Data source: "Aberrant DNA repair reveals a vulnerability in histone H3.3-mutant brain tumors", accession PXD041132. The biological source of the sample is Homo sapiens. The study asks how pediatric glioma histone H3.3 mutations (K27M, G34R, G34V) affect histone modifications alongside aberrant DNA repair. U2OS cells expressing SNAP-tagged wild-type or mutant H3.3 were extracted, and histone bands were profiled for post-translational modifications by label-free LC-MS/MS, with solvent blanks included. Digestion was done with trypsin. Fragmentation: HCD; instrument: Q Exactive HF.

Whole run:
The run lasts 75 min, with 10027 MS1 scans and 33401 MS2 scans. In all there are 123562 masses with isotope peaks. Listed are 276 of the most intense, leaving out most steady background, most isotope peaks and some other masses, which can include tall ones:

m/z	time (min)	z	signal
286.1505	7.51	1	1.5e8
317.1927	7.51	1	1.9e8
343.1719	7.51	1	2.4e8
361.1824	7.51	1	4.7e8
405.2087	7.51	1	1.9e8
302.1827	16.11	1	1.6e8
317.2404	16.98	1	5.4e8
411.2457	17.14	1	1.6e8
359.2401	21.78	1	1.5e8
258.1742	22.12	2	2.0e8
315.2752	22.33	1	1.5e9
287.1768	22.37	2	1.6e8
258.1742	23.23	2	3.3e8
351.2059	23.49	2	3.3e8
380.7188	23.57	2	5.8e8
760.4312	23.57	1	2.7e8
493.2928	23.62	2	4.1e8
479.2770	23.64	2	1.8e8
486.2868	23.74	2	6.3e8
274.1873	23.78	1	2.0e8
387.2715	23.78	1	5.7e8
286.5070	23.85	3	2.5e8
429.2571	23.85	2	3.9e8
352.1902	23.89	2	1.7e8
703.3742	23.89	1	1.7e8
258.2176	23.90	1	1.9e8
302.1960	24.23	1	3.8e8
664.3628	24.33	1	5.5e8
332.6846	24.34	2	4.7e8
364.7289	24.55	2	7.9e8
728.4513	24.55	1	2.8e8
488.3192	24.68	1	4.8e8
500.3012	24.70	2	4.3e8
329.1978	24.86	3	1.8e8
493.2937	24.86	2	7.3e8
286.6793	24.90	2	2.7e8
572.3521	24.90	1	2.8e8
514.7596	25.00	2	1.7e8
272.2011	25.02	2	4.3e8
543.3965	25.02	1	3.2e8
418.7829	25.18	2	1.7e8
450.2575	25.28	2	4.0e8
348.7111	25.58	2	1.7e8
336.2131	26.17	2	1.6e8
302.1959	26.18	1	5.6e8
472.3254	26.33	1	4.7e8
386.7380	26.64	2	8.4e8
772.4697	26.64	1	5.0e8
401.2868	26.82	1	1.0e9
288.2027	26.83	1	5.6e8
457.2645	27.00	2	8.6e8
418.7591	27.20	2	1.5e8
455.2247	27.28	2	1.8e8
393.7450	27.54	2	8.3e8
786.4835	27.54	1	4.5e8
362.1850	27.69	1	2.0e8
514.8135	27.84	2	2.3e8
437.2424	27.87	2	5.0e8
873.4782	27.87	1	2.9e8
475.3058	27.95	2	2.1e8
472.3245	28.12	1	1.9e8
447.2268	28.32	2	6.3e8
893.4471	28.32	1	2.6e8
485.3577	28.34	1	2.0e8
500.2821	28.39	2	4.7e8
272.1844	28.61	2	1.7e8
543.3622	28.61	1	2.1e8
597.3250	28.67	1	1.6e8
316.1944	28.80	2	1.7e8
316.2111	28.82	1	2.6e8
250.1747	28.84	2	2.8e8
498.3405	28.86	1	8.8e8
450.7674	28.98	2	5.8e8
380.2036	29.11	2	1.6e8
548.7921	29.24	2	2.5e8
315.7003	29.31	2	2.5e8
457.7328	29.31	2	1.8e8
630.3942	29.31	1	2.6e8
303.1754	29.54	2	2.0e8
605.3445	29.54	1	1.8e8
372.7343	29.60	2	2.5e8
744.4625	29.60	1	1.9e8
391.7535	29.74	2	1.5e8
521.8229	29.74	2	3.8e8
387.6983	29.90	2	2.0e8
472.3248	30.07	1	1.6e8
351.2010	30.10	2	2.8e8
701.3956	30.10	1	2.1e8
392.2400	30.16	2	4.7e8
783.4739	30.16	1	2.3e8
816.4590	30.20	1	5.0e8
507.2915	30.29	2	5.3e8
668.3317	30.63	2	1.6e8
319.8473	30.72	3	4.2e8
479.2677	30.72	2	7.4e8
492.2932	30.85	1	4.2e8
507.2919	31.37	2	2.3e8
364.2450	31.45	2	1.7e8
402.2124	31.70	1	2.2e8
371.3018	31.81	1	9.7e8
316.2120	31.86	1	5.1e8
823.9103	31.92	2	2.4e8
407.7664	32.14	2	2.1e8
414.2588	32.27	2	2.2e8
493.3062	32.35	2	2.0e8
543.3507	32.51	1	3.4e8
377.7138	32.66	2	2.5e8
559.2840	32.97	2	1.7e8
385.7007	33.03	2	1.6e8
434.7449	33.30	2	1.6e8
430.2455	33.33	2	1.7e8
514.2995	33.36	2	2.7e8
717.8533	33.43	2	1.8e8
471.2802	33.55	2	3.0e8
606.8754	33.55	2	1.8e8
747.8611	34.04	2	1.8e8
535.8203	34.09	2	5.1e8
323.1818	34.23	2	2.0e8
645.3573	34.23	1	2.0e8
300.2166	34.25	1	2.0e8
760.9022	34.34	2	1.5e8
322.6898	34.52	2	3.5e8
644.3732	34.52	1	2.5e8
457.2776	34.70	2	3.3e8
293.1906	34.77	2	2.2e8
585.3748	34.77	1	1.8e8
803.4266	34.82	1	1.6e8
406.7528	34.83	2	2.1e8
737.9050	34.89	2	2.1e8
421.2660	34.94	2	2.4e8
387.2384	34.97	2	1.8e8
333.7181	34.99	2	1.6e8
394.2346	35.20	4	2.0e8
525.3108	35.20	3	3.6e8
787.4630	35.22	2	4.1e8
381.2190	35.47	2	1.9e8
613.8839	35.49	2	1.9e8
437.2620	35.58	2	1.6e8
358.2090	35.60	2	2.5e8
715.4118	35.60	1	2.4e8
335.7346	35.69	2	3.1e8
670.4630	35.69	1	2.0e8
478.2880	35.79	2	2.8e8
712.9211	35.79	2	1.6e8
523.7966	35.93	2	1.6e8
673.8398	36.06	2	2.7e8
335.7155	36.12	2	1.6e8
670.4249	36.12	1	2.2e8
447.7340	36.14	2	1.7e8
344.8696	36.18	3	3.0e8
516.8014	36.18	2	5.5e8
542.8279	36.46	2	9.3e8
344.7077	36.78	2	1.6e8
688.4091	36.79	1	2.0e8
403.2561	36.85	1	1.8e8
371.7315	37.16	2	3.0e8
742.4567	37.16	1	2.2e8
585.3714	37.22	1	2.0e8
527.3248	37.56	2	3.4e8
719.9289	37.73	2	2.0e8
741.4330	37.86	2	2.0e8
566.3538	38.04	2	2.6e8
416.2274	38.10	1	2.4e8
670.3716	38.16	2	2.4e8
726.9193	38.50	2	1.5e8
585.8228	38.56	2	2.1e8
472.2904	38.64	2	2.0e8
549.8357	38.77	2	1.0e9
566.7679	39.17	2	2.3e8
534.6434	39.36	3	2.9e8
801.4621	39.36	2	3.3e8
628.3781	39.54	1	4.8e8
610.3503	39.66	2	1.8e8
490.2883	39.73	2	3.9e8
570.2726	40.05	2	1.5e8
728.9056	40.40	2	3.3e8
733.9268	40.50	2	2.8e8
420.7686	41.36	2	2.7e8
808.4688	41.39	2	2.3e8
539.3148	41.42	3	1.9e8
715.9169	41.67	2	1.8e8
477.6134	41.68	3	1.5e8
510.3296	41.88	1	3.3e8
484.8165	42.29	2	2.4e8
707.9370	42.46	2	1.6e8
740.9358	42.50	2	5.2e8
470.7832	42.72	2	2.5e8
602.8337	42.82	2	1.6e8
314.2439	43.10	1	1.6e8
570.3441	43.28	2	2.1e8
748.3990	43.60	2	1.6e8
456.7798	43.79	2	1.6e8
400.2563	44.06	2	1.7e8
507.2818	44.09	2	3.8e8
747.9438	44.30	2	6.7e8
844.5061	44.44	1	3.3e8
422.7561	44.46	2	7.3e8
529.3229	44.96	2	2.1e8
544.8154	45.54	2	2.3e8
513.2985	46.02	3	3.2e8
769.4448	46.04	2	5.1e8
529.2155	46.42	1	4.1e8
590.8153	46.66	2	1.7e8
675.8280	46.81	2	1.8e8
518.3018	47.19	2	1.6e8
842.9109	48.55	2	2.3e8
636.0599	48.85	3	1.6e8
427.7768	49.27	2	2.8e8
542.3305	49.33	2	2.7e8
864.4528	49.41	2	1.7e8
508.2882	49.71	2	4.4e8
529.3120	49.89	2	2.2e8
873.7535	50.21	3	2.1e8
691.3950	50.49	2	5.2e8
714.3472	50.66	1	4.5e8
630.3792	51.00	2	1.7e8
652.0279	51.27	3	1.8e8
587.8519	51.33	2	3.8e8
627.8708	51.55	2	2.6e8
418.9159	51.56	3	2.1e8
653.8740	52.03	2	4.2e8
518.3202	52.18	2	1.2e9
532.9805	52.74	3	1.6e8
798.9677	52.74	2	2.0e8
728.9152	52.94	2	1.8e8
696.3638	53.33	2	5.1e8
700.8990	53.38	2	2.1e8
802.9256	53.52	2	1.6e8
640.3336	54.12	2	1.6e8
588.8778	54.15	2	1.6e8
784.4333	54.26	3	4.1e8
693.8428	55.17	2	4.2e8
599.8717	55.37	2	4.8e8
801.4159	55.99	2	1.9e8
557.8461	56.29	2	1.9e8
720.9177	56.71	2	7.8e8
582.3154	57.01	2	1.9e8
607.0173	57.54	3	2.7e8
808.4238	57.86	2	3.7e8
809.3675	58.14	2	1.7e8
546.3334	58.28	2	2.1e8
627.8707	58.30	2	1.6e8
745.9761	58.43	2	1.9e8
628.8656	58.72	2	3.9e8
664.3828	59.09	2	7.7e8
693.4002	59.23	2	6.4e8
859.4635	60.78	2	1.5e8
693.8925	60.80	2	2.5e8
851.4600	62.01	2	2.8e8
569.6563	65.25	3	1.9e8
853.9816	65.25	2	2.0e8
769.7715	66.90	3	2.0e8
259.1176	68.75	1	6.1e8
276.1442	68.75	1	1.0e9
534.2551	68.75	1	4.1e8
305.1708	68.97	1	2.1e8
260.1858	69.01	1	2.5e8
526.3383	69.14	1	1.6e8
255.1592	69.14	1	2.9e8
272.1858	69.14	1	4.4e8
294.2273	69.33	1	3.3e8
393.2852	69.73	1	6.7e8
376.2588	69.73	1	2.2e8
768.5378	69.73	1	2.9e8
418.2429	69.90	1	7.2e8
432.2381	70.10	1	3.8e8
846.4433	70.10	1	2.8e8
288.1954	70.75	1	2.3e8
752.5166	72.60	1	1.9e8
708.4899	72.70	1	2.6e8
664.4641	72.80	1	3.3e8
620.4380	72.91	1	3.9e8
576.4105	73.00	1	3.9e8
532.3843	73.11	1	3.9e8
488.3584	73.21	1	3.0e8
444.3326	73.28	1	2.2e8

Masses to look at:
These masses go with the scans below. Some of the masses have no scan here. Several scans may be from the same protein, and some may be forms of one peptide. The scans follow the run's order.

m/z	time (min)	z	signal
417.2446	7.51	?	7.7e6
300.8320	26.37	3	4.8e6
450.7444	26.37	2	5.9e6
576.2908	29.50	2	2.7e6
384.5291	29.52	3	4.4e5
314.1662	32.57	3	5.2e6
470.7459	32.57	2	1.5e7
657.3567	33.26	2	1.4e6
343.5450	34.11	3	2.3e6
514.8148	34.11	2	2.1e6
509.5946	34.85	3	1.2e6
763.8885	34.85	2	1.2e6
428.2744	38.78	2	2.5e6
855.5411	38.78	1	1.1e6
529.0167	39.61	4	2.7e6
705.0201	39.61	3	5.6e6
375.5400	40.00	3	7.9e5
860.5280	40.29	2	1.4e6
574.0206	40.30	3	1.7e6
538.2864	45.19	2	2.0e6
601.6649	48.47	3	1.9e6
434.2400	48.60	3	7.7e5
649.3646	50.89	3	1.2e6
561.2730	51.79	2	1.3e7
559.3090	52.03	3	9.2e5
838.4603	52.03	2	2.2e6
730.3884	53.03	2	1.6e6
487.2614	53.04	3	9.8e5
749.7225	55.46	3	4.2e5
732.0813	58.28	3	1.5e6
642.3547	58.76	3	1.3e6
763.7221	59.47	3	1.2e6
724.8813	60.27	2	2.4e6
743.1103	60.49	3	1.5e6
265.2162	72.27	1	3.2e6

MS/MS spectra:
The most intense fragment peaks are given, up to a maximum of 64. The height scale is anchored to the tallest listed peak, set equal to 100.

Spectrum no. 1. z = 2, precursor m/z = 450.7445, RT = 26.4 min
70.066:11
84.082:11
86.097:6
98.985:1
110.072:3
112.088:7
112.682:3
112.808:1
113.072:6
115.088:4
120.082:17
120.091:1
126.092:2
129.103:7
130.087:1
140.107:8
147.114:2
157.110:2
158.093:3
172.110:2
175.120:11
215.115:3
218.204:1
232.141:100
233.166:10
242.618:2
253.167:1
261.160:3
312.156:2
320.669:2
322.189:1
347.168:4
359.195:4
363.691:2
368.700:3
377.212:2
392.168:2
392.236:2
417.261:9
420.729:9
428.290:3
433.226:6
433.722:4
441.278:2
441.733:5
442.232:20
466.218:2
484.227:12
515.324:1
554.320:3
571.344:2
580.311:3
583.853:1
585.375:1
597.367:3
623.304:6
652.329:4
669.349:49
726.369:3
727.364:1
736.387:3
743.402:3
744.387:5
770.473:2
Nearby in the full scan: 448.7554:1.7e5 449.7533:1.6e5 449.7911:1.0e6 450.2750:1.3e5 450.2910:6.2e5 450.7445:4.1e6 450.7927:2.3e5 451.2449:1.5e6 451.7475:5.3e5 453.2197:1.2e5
Assignments: 175.12 y1 +R; 232.14 y2 +G; 347.17 y3 +D; 484.23 y4 +H; 242.62 y4++; 320.67 y5++ +R; 377.21 y6++ +L; 261.16 b2 +FL; 417.26 b3 +R; 554.32 b4 +H; 669.35 b5 +D; 726.37 b6 +G; 363.69 b6++; 157.11 y1-H2O; 158.09 y1-NH3; 215.12 y2-NH3; 466.22 y4-H2O; 623.30 y5-NH3; 312.16 y5-NH3++; 736.39 y6-NH3; 368.70 y6-NH3++; 652.33 b5-NH3; 233.17 a2; 441.73 parent-H2O++; 442.23 parent-NH3++; 86.10 immonium L/I; 110.07 immonium H; 112.09 immonium R-NH3; 120.08 immonium F
Potential peptides:
#1 FLRHDGR 0.99
Protein: Fascin (FSCN1, Q16658)

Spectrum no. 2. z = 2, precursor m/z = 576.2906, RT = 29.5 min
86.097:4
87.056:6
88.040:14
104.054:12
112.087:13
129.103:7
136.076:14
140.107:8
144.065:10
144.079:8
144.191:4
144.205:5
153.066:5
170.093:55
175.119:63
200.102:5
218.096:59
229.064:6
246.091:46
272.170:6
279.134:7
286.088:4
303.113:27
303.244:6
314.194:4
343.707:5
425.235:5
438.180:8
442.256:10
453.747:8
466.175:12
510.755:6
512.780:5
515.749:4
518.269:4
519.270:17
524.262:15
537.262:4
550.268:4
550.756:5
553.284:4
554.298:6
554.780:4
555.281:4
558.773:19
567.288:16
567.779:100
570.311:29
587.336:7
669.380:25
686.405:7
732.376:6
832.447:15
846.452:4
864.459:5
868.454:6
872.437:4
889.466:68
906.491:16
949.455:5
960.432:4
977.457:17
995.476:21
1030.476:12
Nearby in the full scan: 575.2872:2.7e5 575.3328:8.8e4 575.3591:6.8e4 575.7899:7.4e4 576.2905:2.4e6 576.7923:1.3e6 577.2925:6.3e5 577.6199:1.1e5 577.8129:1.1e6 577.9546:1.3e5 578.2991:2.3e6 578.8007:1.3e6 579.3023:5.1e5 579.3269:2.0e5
Assignments: 175.12 y1 +R; 587.34 y4 +QQR; 686.41 y5 +V; 343.71 y5++; 425.24 y6++ +Y; 906.49 y7 +G; 453.75 y7++; 519.27 y8++ +M; 246.09 b2 +NM; 303.11 b3 +G; 466.18 b4 +Y; 977.46 b8; 314.19 y2-NH3; 442.26 y3-NH3; 570.31 y4-NH3; 669.38 y5-NH3; 832.45 y6-NH3; 889.47 y7-NH3; 510.76 y8-NH3++; 229.06 b2-NH3; 286.09 b3-NH3; 960.43 b8-NH3; 87.06 a1; 218.10 a2; 438.18 a4; 567.29 parent-H2O++; 567.78 parent-NH3++; 104.05 immonium M; 112.09 immonium R-NH3; 136.08 immonium Y
Potential peptides:
#1 NMGYVQQRR 0.99
Protein: Mitotic checkpoint protein BUB3 (BUB3, O43684)

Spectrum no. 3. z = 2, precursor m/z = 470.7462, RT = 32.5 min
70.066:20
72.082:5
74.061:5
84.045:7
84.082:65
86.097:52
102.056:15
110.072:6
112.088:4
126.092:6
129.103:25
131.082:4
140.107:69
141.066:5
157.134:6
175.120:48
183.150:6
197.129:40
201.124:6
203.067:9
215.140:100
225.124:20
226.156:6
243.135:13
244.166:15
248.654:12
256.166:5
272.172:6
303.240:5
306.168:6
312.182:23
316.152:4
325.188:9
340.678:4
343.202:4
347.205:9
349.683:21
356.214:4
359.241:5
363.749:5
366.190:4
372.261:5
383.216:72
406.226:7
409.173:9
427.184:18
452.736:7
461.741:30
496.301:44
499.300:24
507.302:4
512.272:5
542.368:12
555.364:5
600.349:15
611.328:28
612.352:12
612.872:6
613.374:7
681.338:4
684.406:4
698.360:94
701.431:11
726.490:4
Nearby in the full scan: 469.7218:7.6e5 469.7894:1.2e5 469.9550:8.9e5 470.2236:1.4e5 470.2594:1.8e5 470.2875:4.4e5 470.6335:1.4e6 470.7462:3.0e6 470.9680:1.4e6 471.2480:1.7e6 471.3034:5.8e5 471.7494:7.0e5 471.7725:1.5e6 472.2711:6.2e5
Assignments: 175.12 y1 +R; 312.18 y2 +H; 383.22 y3 +A; 496.30 y4 +I; 248.65 y4++; 611.33 y5 +D; 306.17 y5++; 698.36 y6 +S; 349.68 y6++; 406.23 y7++ +L; 243.14 b2 +EL; 366.19 y3-NH3; 681.34 y6-NH3; 340.68 y6-H2O++; 225.12 b2-H2O; 427.18 b4-H2O; 102.06 a1; 215.14 a2; 461.74 parent-H2O++; 201.12 int. LS; 203.07 int. SD; 316.15 int. LSD; 84.05 immonium E-H2O; 86.10 immonium L/I; 110.07 immonium H; 112.09 immonium R-NH3
Potential peptides:
#1 ELSDIAHR 0.99
Protein: Fructose-bisphosphate aldolase A (ALDOA, P04075)

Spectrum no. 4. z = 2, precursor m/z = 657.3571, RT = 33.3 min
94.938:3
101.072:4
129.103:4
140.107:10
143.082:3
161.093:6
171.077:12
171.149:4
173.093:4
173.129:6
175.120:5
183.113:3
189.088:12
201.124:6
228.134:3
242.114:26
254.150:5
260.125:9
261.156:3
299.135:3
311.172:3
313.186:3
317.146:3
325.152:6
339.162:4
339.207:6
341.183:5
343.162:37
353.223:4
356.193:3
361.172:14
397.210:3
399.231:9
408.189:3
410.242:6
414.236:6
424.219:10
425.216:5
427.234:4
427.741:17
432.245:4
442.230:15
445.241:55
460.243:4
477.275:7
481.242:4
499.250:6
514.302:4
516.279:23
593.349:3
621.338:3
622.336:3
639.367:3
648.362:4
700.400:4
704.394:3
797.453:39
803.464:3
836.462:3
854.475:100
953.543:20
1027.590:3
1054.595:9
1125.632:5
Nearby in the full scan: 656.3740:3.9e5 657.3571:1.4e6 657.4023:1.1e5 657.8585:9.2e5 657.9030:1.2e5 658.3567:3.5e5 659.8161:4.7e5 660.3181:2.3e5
Assignments: 261.16 y3 +GGK; 445.24 y5 +PS; 516.28 y6 +A; 700.40 y7 +K(+56.03); 797.45 y8 +P; 399.23 y8++; 854.48 y9 +G; 427.74 y9++; 953.54 y10 +V; 477.28 y10++; 1054.60 y11 +T; 1125.63 y12 +A; 189.09 b2 +TS; 260.13 b3 +A; 361.17 b4 +T; 460.24 b5 +V; 129.10 y1-H2O; 427.23 y5-H2O; 836.46 y9-H2O; 171.08 b2-H2O; 242.11 b3-H2O; 343.16 b4-H2O; 442.23 b5-H2O; 499.25 b6-H2O; 161.09 a2; 432.25 a5; 173.09 int. AT; 173.13 int. TV-CO; 183.11 int. TV-H2O; 201.12 int. TV; 254.15 int. VGP; 299.14 int. PSGG; 410.24 int. GPK(+56.03)A
Potential peptides:
#1 TSATVGPK(+56.03)APSGGK 0.90
Protein: Histone H2AX (H2AX, P16104)

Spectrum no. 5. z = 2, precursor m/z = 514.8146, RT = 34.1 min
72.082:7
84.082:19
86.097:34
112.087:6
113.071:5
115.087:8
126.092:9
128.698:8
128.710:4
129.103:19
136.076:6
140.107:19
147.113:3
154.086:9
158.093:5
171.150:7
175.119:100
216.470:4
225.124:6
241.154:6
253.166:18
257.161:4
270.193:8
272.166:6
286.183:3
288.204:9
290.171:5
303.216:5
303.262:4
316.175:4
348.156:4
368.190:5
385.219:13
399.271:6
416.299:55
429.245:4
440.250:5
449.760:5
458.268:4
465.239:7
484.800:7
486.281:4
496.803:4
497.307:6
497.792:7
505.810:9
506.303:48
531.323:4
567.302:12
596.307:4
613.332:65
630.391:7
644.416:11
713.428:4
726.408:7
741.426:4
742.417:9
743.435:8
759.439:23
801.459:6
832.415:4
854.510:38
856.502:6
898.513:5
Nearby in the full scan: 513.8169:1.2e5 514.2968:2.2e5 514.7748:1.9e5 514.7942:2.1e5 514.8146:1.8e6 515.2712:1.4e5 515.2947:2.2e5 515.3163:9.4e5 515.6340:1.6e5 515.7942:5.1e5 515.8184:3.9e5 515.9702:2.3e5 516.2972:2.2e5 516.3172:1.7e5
Assignments: 175.12 y1 +R; 303.22 y2 +K; 416.30 y3 +L; 531.32 y4 +D; 644.42 y5 +I; 759.44 y6 +D; 458.27 y7++ +R; 270.19 b2 +IR; 385.22 b3 +D; 613.33 b5 +ID; 726.41 b6 +L; 854.51 b7 +K; 158.09 y1-NH3; 286.18 y2-NH3; 399.27 y3-NH3; 257.16 y4-H2O++; 741.43 y6-H2O; 742.42 y6-NH3; 898.51 y7-NH3; 449.76 y7-NH3++; 253.17 b2-NH3; 368.19 b3-NH3; 596.31 b5-NH3; 505.81 parent-H2O++; 506.30 parent-NH3++; 84.08 immonium K-NH3; 86.10 immonium L/I; 112.09 immonium R-NH3
Potential peptides:
#1 IRDIDLKR 0.99
Protein: Serine/arginine-rich splicing factor 5 (SRSF5, Q13243)

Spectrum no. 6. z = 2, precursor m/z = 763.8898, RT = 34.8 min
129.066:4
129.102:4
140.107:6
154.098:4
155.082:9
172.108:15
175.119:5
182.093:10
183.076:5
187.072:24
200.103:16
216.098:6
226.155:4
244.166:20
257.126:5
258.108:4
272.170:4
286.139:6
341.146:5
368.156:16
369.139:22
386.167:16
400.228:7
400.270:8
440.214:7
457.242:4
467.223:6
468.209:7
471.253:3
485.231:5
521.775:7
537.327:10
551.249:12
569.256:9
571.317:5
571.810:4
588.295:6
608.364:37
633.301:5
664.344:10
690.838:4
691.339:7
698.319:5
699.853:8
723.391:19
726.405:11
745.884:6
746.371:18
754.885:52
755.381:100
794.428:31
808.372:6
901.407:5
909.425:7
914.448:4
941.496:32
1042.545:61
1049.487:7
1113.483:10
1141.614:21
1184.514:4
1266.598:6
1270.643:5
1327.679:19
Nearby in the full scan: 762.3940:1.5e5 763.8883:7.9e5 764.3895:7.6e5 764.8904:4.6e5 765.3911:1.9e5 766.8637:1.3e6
Assignments: 244.17 y2 +PK; 400.27 y3 +R; 537.33 y4 +H; 608.36 y5 +A; 723.39 y6 +D; 794.43 y7 +A; 941.50 y8 +F; 471.25 y8++; 1042.55 y9 +T; 521.78 y9++; 1141.61 y10 +V; 1327.68 y12 +GE; 664.34 y12++; 200.10 b2 +QA; 257.13 b3 +G; 386.17 b4 +E; 485.23 b5 +V; 690.84 b13++; 129.10 y1-H2O; 226.16 y2-H2O; 182.09 b2-H2O; 183.08 b2-NH3; 368.16 b4-H2O; 369.14 b4-NH3; 467.22 b5-H2O; 468.21 b5-NH3; 569.26 b6-NH3; 901.41 b9-H2O; 1266.60 b12-NH3; 633.30 b12-H2O++; 172.11 a2; 457.24 a5; 754.89 parent-H2O++; 755.38 parent-NH3++; 129.07 int. AG; 187.07 int. GE; 258.11 int. AGE; 286.14 int. GEV
Potential peptides:
#1 QAGEVTFADAHRPK 0.99
Protein: Serine/arginine-rich splicing factor 5 (SRSF5, Q13243)

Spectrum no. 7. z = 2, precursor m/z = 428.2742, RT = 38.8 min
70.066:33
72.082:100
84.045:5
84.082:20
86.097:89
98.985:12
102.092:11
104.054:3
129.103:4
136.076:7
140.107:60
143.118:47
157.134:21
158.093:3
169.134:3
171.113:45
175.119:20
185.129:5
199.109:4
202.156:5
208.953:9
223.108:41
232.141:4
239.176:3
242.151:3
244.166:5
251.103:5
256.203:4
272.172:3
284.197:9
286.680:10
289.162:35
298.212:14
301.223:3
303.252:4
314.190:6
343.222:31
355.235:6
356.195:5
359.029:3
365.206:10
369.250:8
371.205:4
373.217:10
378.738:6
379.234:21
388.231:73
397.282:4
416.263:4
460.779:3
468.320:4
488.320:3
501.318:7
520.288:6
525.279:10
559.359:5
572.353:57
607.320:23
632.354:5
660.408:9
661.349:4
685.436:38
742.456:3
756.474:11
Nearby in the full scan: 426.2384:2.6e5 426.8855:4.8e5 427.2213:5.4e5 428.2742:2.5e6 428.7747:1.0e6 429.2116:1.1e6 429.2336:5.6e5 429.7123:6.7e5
Assignments: 175.12 y1 +R; 232.14 y2 +G; 289.16 y3 +G; 388.23 y4 +V; 572.35 y5 +K(+56.03); 286.68 y5++; 685.44 y6 +I; 343.22 y6++; 756.47 y7 +A; 378.74 y7++; 171.11 b2 +VA; 284.20 b3 +I; 468.32 b4 +K(+56.03); 158.09 y1-NH3; 371.21 y4-NH3; 143.12 a2; 256.20 a3; 157.13 int. AI-CO; 185.13 int. AI; 298.21 int. IK(+56.03); 369.25 int. AIK(+56.03); 397.28 int. IK(+56.03)V; 72.08 immonium V; 86.10 immonium L/I
Potential peptides:
#1 VAIK(+56.03)VGGR 0.90
Protein: Fascin (FSCN1, Q16658)

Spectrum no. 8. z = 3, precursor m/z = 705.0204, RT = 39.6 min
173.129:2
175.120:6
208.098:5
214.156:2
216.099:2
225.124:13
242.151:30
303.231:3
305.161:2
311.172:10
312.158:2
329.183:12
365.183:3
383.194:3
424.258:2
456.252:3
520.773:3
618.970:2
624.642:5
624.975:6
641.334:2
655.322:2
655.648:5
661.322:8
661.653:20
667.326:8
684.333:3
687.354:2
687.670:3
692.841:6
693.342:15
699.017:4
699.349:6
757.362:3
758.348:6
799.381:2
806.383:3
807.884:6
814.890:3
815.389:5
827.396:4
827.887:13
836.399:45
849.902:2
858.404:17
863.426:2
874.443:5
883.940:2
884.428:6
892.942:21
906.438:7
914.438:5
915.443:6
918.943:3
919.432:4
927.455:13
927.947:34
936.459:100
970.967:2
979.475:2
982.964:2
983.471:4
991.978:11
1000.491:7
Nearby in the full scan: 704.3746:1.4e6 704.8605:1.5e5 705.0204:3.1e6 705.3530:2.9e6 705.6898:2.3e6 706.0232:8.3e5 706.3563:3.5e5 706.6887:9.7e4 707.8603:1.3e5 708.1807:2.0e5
Assignments: 175.12 y1 +R; 456.25 y6++; 520.77 y7++ +E; 692.84 y10++ +NTE; 757.36 y11++ +E; 807.88 y12++ +T; 836.40 y13++ +G; 892.94 y14++ +I; 936.46 y15++ +S; 624.64 y15+++; 1000.49 y16++ +Q; 667.33 y16+++; 242.15 b2 +LQ; 329.18 b3 +S; 684.33 y10-NH3++; 799.38 y12-NH3++; 827.40 y13-H2O++; 827.89 y13-NH3++; 883.94 y14-H2O++; 884.43 y14-NH3++; 927.95 y15-NH3++; 991.98 y16-NH3++; 225.12 b2-NH3; 311.17 b3-H2O; 312.16 b3-NH3; 424.26 b4-H2O; 927.46 b9-NH3; 806.38 b14-NH3++; 214.16 a2; 699.02 parent-H2O+++; 699.35 parent-NH3+++; 216.10 int. QS; 624.98 y15+++ isotope
Potential peptides:
#1 LQSIGTENTEENRRFYR 0.99
Protein: Fructose-bisphosphate aldolase A (ALDOA, P04075)

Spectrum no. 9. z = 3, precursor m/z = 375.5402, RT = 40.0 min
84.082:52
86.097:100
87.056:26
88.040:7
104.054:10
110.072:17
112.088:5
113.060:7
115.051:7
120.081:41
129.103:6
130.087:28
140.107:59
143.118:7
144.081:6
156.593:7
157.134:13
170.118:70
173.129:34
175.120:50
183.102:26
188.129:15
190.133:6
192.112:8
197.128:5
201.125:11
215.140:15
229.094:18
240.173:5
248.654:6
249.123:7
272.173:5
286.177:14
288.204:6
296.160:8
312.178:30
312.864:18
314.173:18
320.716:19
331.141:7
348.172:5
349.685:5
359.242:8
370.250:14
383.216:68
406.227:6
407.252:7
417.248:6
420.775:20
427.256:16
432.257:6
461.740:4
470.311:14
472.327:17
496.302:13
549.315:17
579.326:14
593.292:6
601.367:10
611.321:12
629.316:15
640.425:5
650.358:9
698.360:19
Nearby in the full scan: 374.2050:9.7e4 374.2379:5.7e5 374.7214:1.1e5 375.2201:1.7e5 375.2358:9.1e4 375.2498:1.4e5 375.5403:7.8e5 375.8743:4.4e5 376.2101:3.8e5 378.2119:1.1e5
Against scan 3, this peptide measures about 184.12 Da heavier. Recurring here: that scan's y1, y2, y3, y4, y4++, y6, y6++ and y7++. Moved by the same mass: that scan's b2 to 427.26 (b3 here).
Assignments: 175.12 y1 +R; 312.18 y2 +H; 156.59 y2++; 383.22 y3 +A; 192.11 y3++; 496.30 y4 +I; 248.65 y4++; 698.36 y6 +SD; 349.69 y6++; 406.23 y7++ +L; 314.17 b2 +K(+56.03)E; 427.26 b3 +L; 629.32 b5 +SD; 461.74 y8-H2O++; 296.16 b2-H2O; 157.13 a1; 286.18 a2; 86.10 immonium L/I; 88.04 immonium D; 110.07 immonium H; 112.09 immonium R-NH3
Potential peptides:
#1 K(+56.03)ELSDIAHR 0.75
#2 (+56.03)-KELSDIAHR 0.10
The fragments leave the site open.
Protein: Fructose-bisphosphate aldolase A (ALDOA, P04075)

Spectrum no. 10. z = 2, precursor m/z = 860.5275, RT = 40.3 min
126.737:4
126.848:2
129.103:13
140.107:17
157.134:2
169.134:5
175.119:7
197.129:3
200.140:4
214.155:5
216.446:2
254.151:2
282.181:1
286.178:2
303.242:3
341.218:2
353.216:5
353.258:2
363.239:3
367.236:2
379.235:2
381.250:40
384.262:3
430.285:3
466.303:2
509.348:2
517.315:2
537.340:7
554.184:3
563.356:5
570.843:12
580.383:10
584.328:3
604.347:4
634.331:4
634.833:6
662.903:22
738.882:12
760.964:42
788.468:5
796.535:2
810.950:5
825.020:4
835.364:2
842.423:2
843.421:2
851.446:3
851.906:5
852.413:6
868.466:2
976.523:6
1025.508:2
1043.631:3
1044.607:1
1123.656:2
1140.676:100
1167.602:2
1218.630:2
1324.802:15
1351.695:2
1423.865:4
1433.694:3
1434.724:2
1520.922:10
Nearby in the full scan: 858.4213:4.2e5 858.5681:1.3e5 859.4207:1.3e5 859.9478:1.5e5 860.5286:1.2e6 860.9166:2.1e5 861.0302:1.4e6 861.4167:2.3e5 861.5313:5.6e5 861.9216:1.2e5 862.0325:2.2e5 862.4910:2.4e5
Assignments: 175.12 y1 +R; 1324.80 y13; 662.90 y13++; 1423.87 y14 +V; 1520.92 y15 +P; 760.96 y15++; 200.14 b2 +KA; 509.35 b5 +PVI; 379.24 b4-NH3; 282.18 int. LPA; 381.25 int. APVI
Potential peptides:
#1 KAPVISSTPKLPALAAR 0.90
Protein: ATPase MORC2 (MORC2, Q9Y6X9)

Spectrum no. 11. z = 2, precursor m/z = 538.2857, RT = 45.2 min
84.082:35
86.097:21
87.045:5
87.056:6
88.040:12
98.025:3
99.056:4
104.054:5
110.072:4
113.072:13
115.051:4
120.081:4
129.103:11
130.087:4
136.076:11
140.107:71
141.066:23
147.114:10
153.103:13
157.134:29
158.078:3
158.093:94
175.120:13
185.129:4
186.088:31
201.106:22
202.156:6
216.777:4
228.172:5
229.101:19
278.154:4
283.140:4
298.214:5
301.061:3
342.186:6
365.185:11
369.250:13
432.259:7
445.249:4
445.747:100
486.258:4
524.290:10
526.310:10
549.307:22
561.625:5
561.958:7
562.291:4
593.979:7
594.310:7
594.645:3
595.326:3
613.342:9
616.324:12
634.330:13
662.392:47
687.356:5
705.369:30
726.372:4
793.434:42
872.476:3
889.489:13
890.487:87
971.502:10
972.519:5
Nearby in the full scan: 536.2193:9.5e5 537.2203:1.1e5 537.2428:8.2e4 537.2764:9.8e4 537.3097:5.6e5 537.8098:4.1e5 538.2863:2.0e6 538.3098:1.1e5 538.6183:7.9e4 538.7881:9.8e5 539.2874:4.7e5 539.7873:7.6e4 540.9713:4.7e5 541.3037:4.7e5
Assignments: 147.11 y1 +K; 278.15 y2 +M; 365.19 y3 +S; 549.31 y4 +K(+56.03); 662.39 y5 +L; 793.43 y6 +M; 890.49 y7 +P; 445.75 y7++; 186.09 b2 +NA; 283.14 b3 +P; 129.10 y1-H2O; 130.09 y1-NH3; 872.48 y7-H2O; 87.06 a1; 158.09 a2; 201.11 int. PM-CO; 229.10 int. PM; 298.21 int. LK(+56.03); 342.19 int. PML; 526.31 int. PMLK(+56.03); 613.34 int. PMLK(+56.03)S; 84.08 immonium K-NH3; 86.10 immonium L/I; 104.05 immonium M
Potential peptides:
#1 NAPMLK(+56.03)SMK 0.90
Protein: Small nuclear ribonucleoprotein Sm D3 (SNRPD3, P62318)

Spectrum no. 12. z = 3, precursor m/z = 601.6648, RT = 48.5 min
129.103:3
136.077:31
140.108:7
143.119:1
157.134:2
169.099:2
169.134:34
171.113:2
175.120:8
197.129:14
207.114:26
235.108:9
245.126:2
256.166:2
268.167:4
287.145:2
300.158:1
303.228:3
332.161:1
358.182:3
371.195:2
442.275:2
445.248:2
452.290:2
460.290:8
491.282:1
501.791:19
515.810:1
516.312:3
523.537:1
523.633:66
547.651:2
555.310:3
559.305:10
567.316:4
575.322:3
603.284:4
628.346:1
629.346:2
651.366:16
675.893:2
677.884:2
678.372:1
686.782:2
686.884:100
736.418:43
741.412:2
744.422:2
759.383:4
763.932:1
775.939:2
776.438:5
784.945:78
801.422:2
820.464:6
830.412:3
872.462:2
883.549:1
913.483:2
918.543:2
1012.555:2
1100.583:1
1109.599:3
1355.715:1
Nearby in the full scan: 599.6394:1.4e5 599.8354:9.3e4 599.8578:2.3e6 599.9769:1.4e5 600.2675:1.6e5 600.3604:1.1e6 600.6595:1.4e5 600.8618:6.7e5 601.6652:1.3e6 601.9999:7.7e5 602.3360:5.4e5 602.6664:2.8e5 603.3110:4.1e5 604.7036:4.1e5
Assignments: 175.12 y1 +R; 460.29 y4 +VVS; 575.32 y5 +D; 445.25 y8++ +ASR; 501.79 y9++ +L; 559.31 y10++ +D; 651.37 y11++ +K(+56.03); 686.88 y12++ +A; 736.42 y13++ +V; 491.28 y13+++; 784.95 y14++ +P; 523.63 y14+++; 820.46 y15++ +A; 235.11 b2 +YA; 332.16 b3 +P; 801.42 b7; 245.13 y2-NH3; 442.28 y4-H2O; 872.46 y8-NH3; 1100.58 y10-NH3; 677.88 y12-H2O++; 678.37 y12-NH3++; 775.94 y14-H2O++; 776.44 y14-NH3++; 207.11 a2; 143.12 int. VA-CO; 169.10 int. AP; 169.13 int. PV-CO; 171.11 int. VA; 197.13 int. PV; 256.17 int. AK(+56.03); 268.17 int. APV; 300.16 int. K(+56.03)D; 371.20 int. AK(+56.03)D; 452.29 int. PVAK(+56.03); 567.32 int. PVAK(+56.03)D; 136.08 immonium Y
Potential peptides:
#1 YAPVAK(+56.03)DLASRDVVSR 0.90
Protein: Succinate dehydrogenase [ubiquinone] flavoprotein subunit, mitochondrial (SDHA, P31040)

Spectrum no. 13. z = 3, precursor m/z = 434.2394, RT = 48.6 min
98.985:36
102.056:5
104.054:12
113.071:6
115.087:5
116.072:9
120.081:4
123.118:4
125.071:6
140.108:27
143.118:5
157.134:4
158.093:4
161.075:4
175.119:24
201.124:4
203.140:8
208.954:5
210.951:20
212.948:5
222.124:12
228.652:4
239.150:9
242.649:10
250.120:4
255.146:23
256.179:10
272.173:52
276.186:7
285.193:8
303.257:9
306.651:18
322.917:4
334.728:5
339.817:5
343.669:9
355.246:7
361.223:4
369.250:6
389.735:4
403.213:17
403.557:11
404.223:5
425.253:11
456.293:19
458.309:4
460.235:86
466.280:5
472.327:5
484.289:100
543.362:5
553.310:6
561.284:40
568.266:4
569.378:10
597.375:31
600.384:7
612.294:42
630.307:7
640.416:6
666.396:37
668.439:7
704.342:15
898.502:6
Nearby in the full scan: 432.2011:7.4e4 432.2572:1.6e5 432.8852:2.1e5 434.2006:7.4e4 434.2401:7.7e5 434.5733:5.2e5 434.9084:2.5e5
Assignments: none
Potential peptides: unidentified

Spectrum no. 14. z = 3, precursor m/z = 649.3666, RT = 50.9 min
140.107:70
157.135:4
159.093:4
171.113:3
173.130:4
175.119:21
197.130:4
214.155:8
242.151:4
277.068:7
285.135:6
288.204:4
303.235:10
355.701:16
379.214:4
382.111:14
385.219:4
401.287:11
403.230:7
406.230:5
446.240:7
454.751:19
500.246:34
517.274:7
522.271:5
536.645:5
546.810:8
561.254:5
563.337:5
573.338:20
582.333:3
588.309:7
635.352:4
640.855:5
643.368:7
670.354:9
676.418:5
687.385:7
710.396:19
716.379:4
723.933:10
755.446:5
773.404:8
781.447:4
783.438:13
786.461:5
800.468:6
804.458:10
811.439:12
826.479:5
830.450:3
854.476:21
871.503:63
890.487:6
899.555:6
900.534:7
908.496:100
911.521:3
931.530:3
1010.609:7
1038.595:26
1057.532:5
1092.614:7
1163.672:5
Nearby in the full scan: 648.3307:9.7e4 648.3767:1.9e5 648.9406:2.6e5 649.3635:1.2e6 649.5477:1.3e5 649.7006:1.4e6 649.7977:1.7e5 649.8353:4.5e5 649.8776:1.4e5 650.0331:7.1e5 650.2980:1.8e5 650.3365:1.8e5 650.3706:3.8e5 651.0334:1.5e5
Assignments: 175.12 y1 +R; 288.20 y2 +I; 401.29 y3 +I; 573.34 y5 +GD; 710.40 y6 +H; 355.70 y6++; 811.44 y7 +T; 406.23 y7++; 908.50 y8 +P; 454.75 y8++; 781.45 y14++; 385.22 b3 +LRD; 1038.60 b9; 687.39 b12++ +PTH; 773.40 b14++ +GD; 890.49 y8-H2O; 446.24 y8-NH3++; 830.45 y15-NH3++; 1010.61 a9; 643.37 parent-H2O+++; 171.11 int. GL
Potential peptides:
#1 LRDNGLLAK(+57.02)PTHGDIIR 0.70
Protein: Ornithine aminotransferase, mitochondrial (OAT, P04181), if the peptide is right

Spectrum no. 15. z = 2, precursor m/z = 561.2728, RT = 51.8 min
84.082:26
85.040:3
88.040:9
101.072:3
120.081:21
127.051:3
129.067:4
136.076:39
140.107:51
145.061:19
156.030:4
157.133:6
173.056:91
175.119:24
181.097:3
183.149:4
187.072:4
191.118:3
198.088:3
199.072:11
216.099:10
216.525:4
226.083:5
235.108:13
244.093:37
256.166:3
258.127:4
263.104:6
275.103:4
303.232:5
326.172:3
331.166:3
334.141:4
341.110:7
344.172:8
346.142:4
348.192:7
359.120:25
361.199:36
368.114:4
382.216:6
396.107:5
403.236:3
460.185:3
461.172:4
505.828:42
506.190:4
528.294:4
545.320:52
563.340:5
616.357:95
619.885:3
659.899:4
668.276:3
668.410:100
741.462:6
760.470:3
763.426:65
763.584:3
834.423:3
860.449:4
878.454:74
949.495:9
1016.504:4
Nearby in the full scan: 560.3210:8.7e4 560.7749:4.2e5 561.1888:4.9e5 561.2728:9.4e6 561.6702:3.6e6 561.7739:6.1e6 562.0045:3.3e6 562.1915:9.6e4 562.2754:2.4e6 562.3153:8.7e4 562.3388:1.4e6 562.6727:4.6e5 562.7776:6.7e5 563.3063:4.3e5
Assignments: 175.12 y1 +R; 361.20 y2 +W; 545.32 y3 +K(+56.03); 616.36 y4 +A; 763.43 y5 +F; 382.22 y5++; 878.45 y6 +D; 949.50 y7 +A; 173.06 b2 +DG; 244.09 b3 +A; 359.12 b4 +D; 506.19 b5 +F; 344.17 y2-NH3; 528.29 y3-NH3; 860.45 y6-H2O; 226.08 b3-H2O; 341.11 b4-H2O; 88.04 a1; 145.06 a2; 216.10 a3; 101.07 int. GA-CO; 129.07 int. GA; 187.07 int. AD; 235.11 int. DF-CO; 256.17 int. AK(+56.03); 263.10 int. DF; 334.14 int. ADF; 403.24 int. FAK(+56.03); 120.08 immonium F
Potential peptides:
#1 DGADFAK(+56.03)WR 0.90
Protein: Fructose-bisphosphate aldolase A (ALDOA, P04075) (or a close relative)

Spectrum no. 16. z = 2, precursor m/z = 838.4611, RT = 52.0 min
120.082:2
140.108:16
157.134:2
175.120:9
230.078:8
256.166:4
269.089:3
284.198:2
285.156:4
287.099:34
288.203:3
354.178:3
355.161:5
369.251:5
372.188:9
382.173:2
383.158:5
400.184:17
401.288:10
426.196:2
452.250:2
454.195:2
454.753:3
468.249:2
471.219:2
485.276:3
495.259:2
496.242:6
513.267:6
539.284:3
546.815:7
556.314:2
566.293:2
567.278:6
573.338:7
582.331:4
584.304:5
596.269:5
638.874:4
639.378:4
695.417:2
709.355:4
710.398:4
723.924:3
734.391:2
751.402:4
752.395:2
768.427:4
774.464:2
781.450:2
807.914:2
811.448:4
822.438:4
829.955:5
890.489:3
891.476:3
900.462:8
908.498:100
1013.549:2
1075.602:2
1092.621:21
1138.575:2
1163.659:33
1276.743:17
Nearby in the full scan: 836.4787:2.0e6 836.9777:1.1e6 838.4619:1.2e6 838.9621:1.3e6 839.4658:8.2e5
Assignments: 175.12 y1 +R; 288.20 y2 +I; 401.29 y3 +I; 573.34 y5 +GD; 710.40 y6 +H; 811.45 y7 +T; 908.50 y8 +P; 454.75 y8++; 1092.62 y9 +K(+56.03); 546.82 y9++; 1163.66 y10 +A; 582.33 y10++; 1276.74 y11 +L; 638.87 y11++; 695.42 y12++ +L; 723.92 y13++ +G; 230.08 b2 +DN; 287.10 b3 +G; 400.18 b4 +L; 513.27 b5 +L; 584.30 b6 +A; 768.43 b7 +K(+56.03); 751.40 b14++; 556.31 y5-NH3; 890.49 y8-H2O; 891.48 y8-NH3; 1075.60 y9-NH3; 269.09 b3-H2O; 382.17 b4-H2O; 383.16 b4-NH3; 495.26 b5-H2O; 496.24 b5-NH3; 566.29 b6-H2O; 567.28 b6-NH3; 372.19 a4; 485.28 a5; 829.96 parent-NH3++; 256.17 int. AK(+56.03); 284.20 int. GLL; 285.16 int. NGL; 369.25 int. LAK(+56.03); 639.38 y11++ isotope
Potential peptides:
#1 DNGLLAK(+56.03)PTHGDIIR 0.90
Protein: Ornithine aminotransferase, mitochondrial (OAT, P04181)

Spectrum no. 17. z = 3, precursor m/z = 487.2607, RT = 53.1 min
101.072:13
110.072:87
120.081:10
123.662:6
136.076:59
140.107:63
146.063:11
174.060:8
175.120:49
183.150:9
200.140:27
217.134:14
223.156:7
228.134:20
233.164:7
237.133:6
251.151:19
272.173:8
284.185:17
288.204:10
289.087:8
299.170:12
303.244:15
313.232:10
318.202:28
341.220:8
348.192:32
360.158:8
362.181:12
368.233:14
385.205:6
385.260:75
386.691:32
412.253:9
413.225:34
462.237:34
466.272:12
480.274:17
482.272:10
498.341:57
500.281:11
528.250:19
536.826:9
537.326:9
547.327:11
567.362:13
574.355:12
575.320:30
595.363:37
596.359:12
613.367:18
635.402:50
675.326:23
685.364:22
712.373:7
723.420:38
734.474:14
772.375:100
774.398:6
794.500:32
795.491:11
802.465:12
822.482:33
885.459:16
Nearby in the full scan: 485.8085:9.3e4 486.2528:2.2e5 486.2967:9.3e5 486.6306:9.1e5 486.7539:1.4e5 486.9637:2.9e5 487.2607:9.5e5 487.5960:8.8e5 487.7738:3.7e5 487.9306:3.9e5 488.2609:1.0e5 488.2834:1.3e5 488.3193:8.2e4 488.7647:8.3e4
Assignments: 175.12 y1 +R; 413.23 y3 +HT; 528.25 y4 +D; 675.33 y5 +F; 772.38 y6 +P; 386.69 y6++; 885.46 y7 +L; 348.19 b2 +YK(+56.03); 462.24 b3 +N; 575.32 b4 +I; 547.33 a4; 341.22 int. NIL; 360.16 int. PFD; 412.25 int. K(+56.03)NI; 110.07 immonium H; 120.08 immonium F; 136.08 immonium Y
Potential peptides:
#1 YK(+56.03)NILPFDHTR 0.90
Protein: Tyrosine-protein phosphatase non-receptor type 11 (PTPN11, Q06124)

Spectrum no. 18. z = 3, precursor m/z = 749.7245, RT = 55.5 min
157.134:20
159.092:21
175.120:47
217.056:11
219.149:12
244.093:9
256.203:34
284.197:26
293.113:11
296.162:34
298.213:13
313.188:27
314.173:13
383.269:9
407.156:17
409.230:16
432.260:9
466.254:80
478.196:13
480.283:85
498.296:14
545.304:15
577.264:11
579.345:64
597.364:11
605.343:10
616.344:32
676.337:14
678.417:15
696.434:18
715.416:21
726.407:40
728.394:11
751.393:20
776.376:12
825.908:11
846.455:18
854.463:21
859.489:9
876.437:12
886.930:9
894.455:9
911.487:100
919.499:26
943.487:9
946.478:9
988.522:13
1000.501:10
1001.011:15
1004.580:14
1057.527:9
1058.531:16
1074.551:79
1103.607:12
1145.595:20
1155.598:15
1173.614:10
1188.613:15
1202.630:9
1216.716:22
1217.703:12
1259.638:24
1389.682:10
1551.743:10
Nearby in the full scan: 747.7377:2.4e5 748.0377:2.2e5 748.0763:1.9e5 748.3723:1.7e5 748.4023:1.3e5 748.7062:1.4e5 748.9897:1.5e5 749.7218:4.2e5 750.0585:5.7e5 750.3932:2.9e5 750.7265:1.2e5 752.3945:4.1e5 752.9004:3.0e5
Assignments: 175.12 y1 +R; 409.23 y3 +PH; 466.25 y4 +G; 579.35 y5 +I; 726.41 y6 +F; 854.46 y7 +Q; 911.49 y8 +G; 1074.55 y9 +Y; 1145.60 y10 +A; 1259.64 y11 +N; 1551.74 y13 +YE; 776.38 y13++; 825.91 y14++ +V; 314.17 b2 +EK(+56.03); 498.30 b3 +K(+56.03); 597.36 b4 +V; 696.43 b5 +V; 859.49 b6 +Y; 988.52 b7 +E; 1173.61 b9 +NA; 894.46 y8-NH3; 1057.53 y9-NH3; 296.16 b2-H2O; 480.28 b3-H2O; 678.42 b5-H2O; 1155.60 b9-H2O; 244.09 int. EN; 256.20 int. K(+56.03)V-CO; 284.20 int. K(+56.03)V; 293.11 int. YE; 383.27 int. K(+56.03)VV; 407.16 int. YEN; 478.20 int. YENA
Potential peptides:
#1 EK(+56.03)K(+56.03)VVYENAYGQFIGPHR 0.80
Protein: Thioredoxin reductase 1, cytoplasmic (TXNRD1, Q16881), if the peptide is right

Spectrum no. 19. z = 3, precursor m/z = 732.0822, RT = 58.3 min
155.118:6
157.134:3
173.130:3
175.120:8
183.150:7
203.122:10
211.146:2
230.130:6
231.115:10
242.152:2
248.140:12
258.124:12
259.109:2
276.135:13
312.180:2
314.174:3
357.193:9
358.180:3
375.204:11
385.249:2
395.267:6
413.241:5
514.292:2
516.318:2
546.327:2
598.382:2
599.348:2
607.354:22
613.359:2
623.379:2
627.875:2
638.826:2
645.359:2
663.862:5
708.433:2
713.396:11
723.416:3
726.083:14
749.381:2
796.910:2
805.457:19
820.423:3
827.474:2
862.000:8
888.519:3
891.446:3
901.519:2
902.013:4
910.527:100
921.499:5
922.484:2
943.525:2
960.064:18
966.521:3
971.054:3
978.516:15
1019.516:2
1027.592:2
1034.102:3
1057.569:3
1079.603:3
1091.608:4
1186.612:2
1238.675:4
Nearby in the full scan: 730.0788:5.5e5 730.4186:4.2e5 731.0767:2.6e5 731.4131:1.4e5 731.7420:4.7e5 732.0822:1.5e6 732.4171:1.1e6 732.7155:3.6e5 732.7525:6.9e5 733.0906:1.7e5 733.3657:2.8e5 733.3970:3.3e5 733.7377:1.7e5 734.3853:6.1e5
Assignments: 175.12 y1 +R; 598.38 y5; 663.86 y12++; 713.40 y13++ +V; 805.46 y14++ +K(+56.03); 862.00 y15++ +I; 910.53 y16++ +P; 607.35 y16+++; 960.06 y17++ +V; 276.14 b2 +QF; 375.20 b3 +V; 901.52 y16-H2O++; 902.01 y16-NH3++; 258.12 b2-H2O; 259.11 b2-NH3; 357.19 b3-H2O; 358.18 b3-NH3; 248.14 a2; 726.08 parent-H2O+++; 183.15 int. PI-CO; 211.15 int. PI; 242.15 int. QI; 314.17 int. IEA; 395.27 int. PIK(+56.03); 413.24 int. K(+56.03)VE; 623.38 int. PIK(+56.03)VE
Potential peptides:
#1 QFVPIK(+56.03)VEQIEAGTPGRLR 0.90
Protein: Thioredoxin reductase 1, cytoplasmic (TXNRD1, Q16881)

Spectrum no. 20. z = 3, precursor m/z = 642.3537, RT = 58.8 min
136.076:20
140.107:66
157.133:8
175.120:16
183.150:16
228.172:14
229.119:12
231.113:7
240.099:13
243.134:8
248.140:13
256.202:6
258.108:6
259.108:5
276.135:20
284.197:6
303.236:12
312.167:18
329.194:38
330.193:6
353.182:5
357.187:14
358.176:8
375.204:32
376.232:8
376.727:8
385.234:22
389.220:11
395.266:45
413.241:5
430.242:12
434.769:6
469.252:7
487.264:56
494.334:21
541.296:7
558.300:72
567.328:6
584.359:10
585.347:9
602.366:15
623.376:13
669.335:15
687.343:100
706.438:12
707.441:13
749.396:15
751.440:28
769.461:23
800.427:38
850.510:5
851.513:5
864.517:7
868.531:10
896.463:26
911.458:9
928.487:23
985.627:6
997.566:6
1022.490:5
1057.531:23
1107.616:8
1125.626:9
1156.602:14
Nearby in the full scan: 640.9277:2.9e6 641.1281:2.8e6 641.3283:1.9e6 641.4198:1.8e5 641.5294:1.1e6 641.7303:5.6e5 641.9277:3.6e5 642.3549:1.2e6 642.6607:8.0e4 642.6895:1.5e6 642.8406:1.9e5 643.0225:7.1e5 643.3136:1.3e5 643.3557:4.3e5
Compared with scan 19, the neutral mass is about 269.19 Da lighter. Shared peaks include scan 19's b2, b3 and y1. Shifted by that mass: that scan's y5 to 329.19 (y3 here).
Assignments: 175.12 y1 +R; 329.19 y3 +PG; 430.24 y4 +T; 487.26 y5 +G; 558.30 y6 +A; 687.34 y7 +E; 800.43 y8 +I; 928.49 y9 +Q; 1057.53 y10 +E; 1156.60 y11 +V; 276.14 b2 +QF; 375.20 b3 +V; 769.46 b6 +PIK(+56.03); 385.23 b6++; 868.53 b7 +V; 434.77 b7++; 997.57 b8 +E; 1125.63 b9 +Q; 312.17 y3-NH3; 469.25 y5-H2O; 669.34 y7-H2O; 911.46 y9-NH3; 259.11 b2-NH3; 358.18 b3-NH3; 567.33 b5-H2O; 376.23 b6-H2O++; 1107.62 b9-H2O; 248.14 a2; 229.12 int. VE; 240.10 int. EQ-H2O; 243.13 int. IE; 256.20 int. K(+56.03)V-CO; 258.11 int. EQ; 284.20 int. K(+56.03)V; 395.27 int. PIK(+56.03); 413.24 int. K(+56.03)VE; 494.33 int. VPIK(+56.03); 541.30 int. K(+56.03)VEQ; 623.38 int. PIK(+56.03)VE; 751.44 int. PIK(+56.03)VEQ
Potential peptides:
#1 QFVPIK(+56.03)VEQIEAGTPGR 0.90
Protein: Thioredoxin reductase 1, cytoplasmic (TXNRD1, Q16881)

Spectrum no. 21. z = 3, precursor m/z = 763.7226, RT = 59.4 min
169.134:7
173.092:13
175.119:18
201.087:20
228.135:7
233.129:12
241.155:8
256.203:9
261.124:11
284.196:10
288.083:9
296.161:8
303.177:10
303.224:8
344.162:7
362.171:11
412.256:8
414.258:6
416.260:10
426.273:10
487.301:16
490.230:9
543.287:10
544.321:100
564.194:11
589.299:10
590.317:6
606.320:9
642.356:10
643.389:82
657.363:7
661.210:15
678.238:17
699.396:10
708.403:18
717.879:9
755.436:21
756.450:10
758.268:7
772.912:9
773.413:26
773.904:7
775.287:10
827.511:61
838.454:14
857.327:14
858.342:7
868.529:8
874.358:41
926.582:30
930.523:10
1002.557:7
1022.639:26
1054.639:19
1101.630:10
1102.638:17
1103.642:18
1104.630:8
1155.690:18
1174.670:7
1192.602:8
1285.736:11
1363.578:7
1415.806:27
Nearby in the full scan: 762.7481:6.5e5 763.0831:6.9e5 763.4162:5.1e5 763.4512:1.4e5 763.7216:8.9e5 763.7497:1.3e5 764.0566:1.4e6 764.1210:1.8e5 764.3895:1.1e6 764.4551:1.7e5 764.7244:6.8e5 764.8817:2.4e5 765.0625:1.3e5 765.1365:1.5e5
Assignments: 175.12 y1 +R; 303.18 y2 +Q; 416.26 y3 +I; 487.30 y4 +A; 544.32 y5 +G; 643.39 y6 +V; 827.51 y7 +K(+56.03); 414.26 y7++; 926.58 y8 +V; 1054.64 y10 +GA; 1155.69 y11 +T; 1415.81 y13 +PY; 708.40 y13++; 288.08 b3 +DGD; 564.19 b5 +FE; 678.24 b6 +N; 775.29 b7 +P; 874.36 b8 +V; 1363.58 b13; 699.40 y13-H2O++; 661.21 b6-NH3; 758.27 b7-NH3; 857.33 b8-NH3; 228.14 int. GAV; 233.13 int. PY-CO; 256.20 int. VK(+56.03)-CO; 261.12 int. PY; 284.20 int. VK(+56.03); 344.16 int. PYT-H2O; 362.17 int. PYT; 412.26 int. GAVK(+56.03); 490.23 int. PYTGA; 589.30 int. PYTGAV
Potential peptides:
#1 DGDFENPVPYTGAVK(+56.03)VGAIQR 0.90
Protein: Endoplasmic reticulum resident protein 29 (ERP29, P30040)

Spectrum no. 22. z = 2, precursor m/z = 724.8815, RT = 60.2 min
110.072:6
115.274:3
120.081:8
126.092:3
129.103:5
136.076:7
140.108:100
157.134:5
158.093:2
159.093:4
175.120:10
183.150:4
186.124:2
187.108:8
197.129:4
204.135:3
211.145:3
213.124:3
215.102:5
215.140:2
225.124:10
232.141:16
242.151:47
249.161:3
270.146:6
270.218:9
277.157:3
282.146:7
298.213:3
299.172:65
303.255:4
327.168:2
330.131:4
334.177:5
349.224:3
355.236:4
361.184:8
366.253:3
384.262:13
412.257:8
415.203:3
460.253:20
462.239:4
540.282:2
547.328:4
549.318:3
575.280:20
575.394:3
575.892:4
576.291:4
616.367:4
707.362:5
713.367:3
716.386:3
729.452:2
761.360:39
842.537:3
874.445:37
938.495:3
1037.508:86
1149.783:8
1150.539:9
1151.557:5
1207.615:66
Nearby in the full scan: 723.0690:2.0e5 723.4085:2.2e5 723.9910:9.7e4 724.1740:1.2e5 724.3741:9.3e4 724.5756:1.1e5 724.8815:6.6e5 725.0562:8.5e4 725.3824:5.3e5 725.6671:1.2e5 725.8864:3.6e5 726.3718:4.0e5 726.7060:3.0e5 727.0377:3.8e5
Assignments: 175.12 y1 +R; 232.14 y2 +G; 361.18 y3 +E; 460.25 y4 +V; 575.28 y5 +D; 761.36 y6 +W; 874.45 y7 +L; 1037.51 y8 +Y; 1207.62 y10 +GI; 242.15 b2 +GK(+56.03); 299.17 b3 +G; 412.26 b4 +I; 158.09 y1-NH3; 225.12 b2-NH3; 282.15 b3-NH3; 384.26 a4; 187.11 int. DV-CO; 215.10 int. DV; 249.16 int. IY-CO; 277.16 int. IY; 334.18 int. GIY; 355.24 int. K(+56.03)GI; 136.08 immonium Y; 159.09 immonium W
Potential peptides:
#1 GK(+56.03)GIYLWDVEGR 0.90
Protein: Ornithine aminotransferase, mitochondrial (OAT, P04181)

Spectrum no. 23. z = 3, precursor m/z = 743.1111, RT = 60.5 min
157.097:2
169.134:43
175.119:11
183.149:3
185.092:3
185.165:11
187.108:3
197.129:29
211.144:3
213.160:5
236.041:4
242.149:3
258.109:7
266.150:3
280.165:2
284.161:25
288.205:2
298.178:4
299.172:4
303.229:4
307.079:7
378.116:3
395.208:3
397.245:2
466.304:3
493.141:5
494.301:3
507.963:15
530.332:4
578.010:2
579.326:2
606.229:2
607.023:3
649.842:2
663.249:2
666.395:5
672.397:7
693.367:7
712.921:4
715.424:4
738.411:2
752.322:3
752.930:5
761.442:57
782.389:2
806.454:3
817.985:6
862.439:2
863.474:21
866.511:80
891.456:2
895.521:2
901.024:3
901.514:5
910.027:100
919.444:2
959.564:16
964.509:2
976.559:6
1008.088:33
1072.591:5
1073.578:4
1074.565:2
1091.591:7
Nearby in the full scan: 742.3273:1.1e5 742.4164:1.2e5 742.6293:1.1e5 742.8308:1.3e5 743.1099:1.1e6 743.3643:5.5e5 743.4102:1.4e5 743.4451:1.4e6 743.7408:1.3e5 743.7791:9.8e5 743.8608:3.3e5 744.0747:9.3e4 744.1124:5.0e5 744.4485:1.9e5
Assignments: 175.12 y1 +R; 288.21 y2 +L; 530.33 y4 +EI; 712.92 y12++; 761.44 y13++ +P; 817.99 y14++ +L; 866.51 y15++ +P; 910.03 y16++ +S; 959.56 y17++ +V; 1008.09 y18++ +P; 672.40 y18+++; 213.16 b2 +LV; 752.93 y13-NH3++; 901.02 y16-H2O++; 901.51 y16-NH3++; 185.17 a2; 157.10 int. SP-CO; 169.13 int. VP-CO; 183.15 int. PL-CO; 185.09 int. SP; 187.11 int. VS; 197.13 int. VP; 211.14 int. PL; 266.15 int. PVS-H2O; 280.17 int. SPL-H2O; 284.16 int. PVS; 298.18 int. SPL; 397.25 int. VSPL; 494.30 int. PVSPL
Potential peptides:
#1 LVPVSPLPPK(+56.03)AALSRDEILR 0.80
Protein: Adenylyltransferase and sulfurtransferase MOCS3 (MOCS3, O95396), if the peptide is right

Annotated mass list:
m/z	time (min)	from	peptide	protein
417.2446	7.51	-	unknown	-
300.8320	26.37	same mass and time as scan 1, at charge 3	FLRHDGR	FSCN1
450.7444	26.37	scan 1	FLRHDGR	FSCN1
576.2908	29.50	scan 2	NMGYVQQRR	BUB3
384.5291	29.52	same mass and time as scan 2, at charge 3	NMGYVQQRR	BUB3
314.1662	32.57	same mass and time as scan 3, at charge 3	ELSDIAHR	ALDOA
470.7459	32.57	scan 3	ELSDIAHR	ALDOA
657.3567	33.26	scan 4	TSATVGPK(+56.03)APSGGK	H2AX
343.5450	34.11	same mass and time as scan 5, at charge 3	IRDIDLKR	SRSF5
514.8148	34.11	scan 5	IRDIDLKR	SRSF5
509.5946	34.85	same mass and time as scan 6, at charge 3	QAGEVTFADAHRPK	SRSF5
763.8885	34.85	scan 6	QAGEVTFADAHRPK	SRSF5
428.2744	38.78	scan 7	VAIK(+56.03)VGGR	FSCN1
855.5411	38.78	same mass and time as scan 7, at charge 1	VAIK(+56.03)VGGR	FSCN1
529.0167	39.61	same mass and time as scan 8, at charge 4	LQSIGTENTEENRRFYR	ALDOA
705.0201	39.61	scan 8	LQSIGTENTEENRRFYR	ALDOA
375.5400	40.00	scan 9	K(+56.03)ELSDIAHR (site uncertain)	ALDOA
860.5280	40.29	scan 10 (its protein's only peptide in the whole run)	KAPVISSTPKLPALAAR	MORC2 (rests on one peptide)
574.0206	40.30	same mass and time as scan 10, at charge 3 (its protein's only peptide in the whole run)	KAPVISSTPKLPALAAR	MORC2 (rests on one peptide)
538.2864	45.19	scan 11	NAPMLK(+56.03)SMK	SNRPD3
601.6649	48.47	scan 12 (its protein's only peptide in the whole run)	YAPVAK(+56.03)DLASRDVVSR	SDHA (rests on one peptide)
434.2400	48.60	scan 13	unknown	-
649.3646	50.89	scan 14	LRDNGLLAK(+57.02)PTHGDIIR (uncertain)	OAT, if the peptide is right
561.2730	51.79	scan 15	DGADFAK(+56.03)WR	ALDOA (or a close relative)
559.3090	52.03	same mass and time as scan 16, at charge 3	DNGLLAK(+56.03)PTHGDIIR	OAT
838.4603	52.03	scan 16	DNGLLAK(+56.03)PTHGDIIR	OAT
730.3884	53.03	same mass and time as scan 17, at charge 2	YK(+56.03)NILPFDHTR	PTPN11
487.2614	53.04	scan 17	YK(+56.03)NILPFDHTR	PTPN11
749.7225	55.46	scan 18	EK(+56.03)K(+56.03)VVYENAYGQFIGPHR (uncertain)	TXNRD1, if the peptide is right
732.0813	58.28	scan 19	QFVPIK(+56.03)VEQIEAGTPGRLR	TXNRD1
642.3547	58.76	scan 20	QFVPIK(+56.03)VEQIEAGTPGR	TXNRD1
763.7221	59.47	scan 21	DGDFENPVPYTGAVK(+56.03)VGAIQR	ERP29
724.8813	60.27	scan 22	GK(+56.03)GIYLWDVEGR	OAT
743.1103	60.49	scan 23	LVPVSPLPPK(+56.03)AALSRDEILR (uncertain)	MOCS3, if the peptide is right
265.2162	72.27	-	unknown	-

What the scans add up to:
- Scans 1 and 7: 2 peptides of Fascin (FSCN1, Q16658). These scans cover residues 195-201 and 461-468 of its 493 residues.
- Scans 3, 8, 9 and 15: 4 peptides of Fructose-bisphosphate aldolase A (ALDOA, P04075). These scans cover residues 14-22, 44-60 and 141-149 of its 364 residues. 1 of the peptides could also come from a close relative.
- Scans 5 and 6: 2 peptides of Serine/arginine-rich splicing factor 5 (SRSF5, Q13243). These scans cover residues 30-37 and 130-143 of its 272 residues.
- Scans 16 and 22: 2 peptides of Ornithine aminotransferase, mitochondrial (OAT, P04181). These scans cover residues 65-76 and 399-413 of its 439 residues. Scan 14 may belong here too.
- Scans 19 and 20: 2 peptides of Thioredoxin reductase 1, cytoplasmic (TXNRD1, Q16881). These scans cover residues 400-418 of its 649 residues. Scan 18 may belong here too.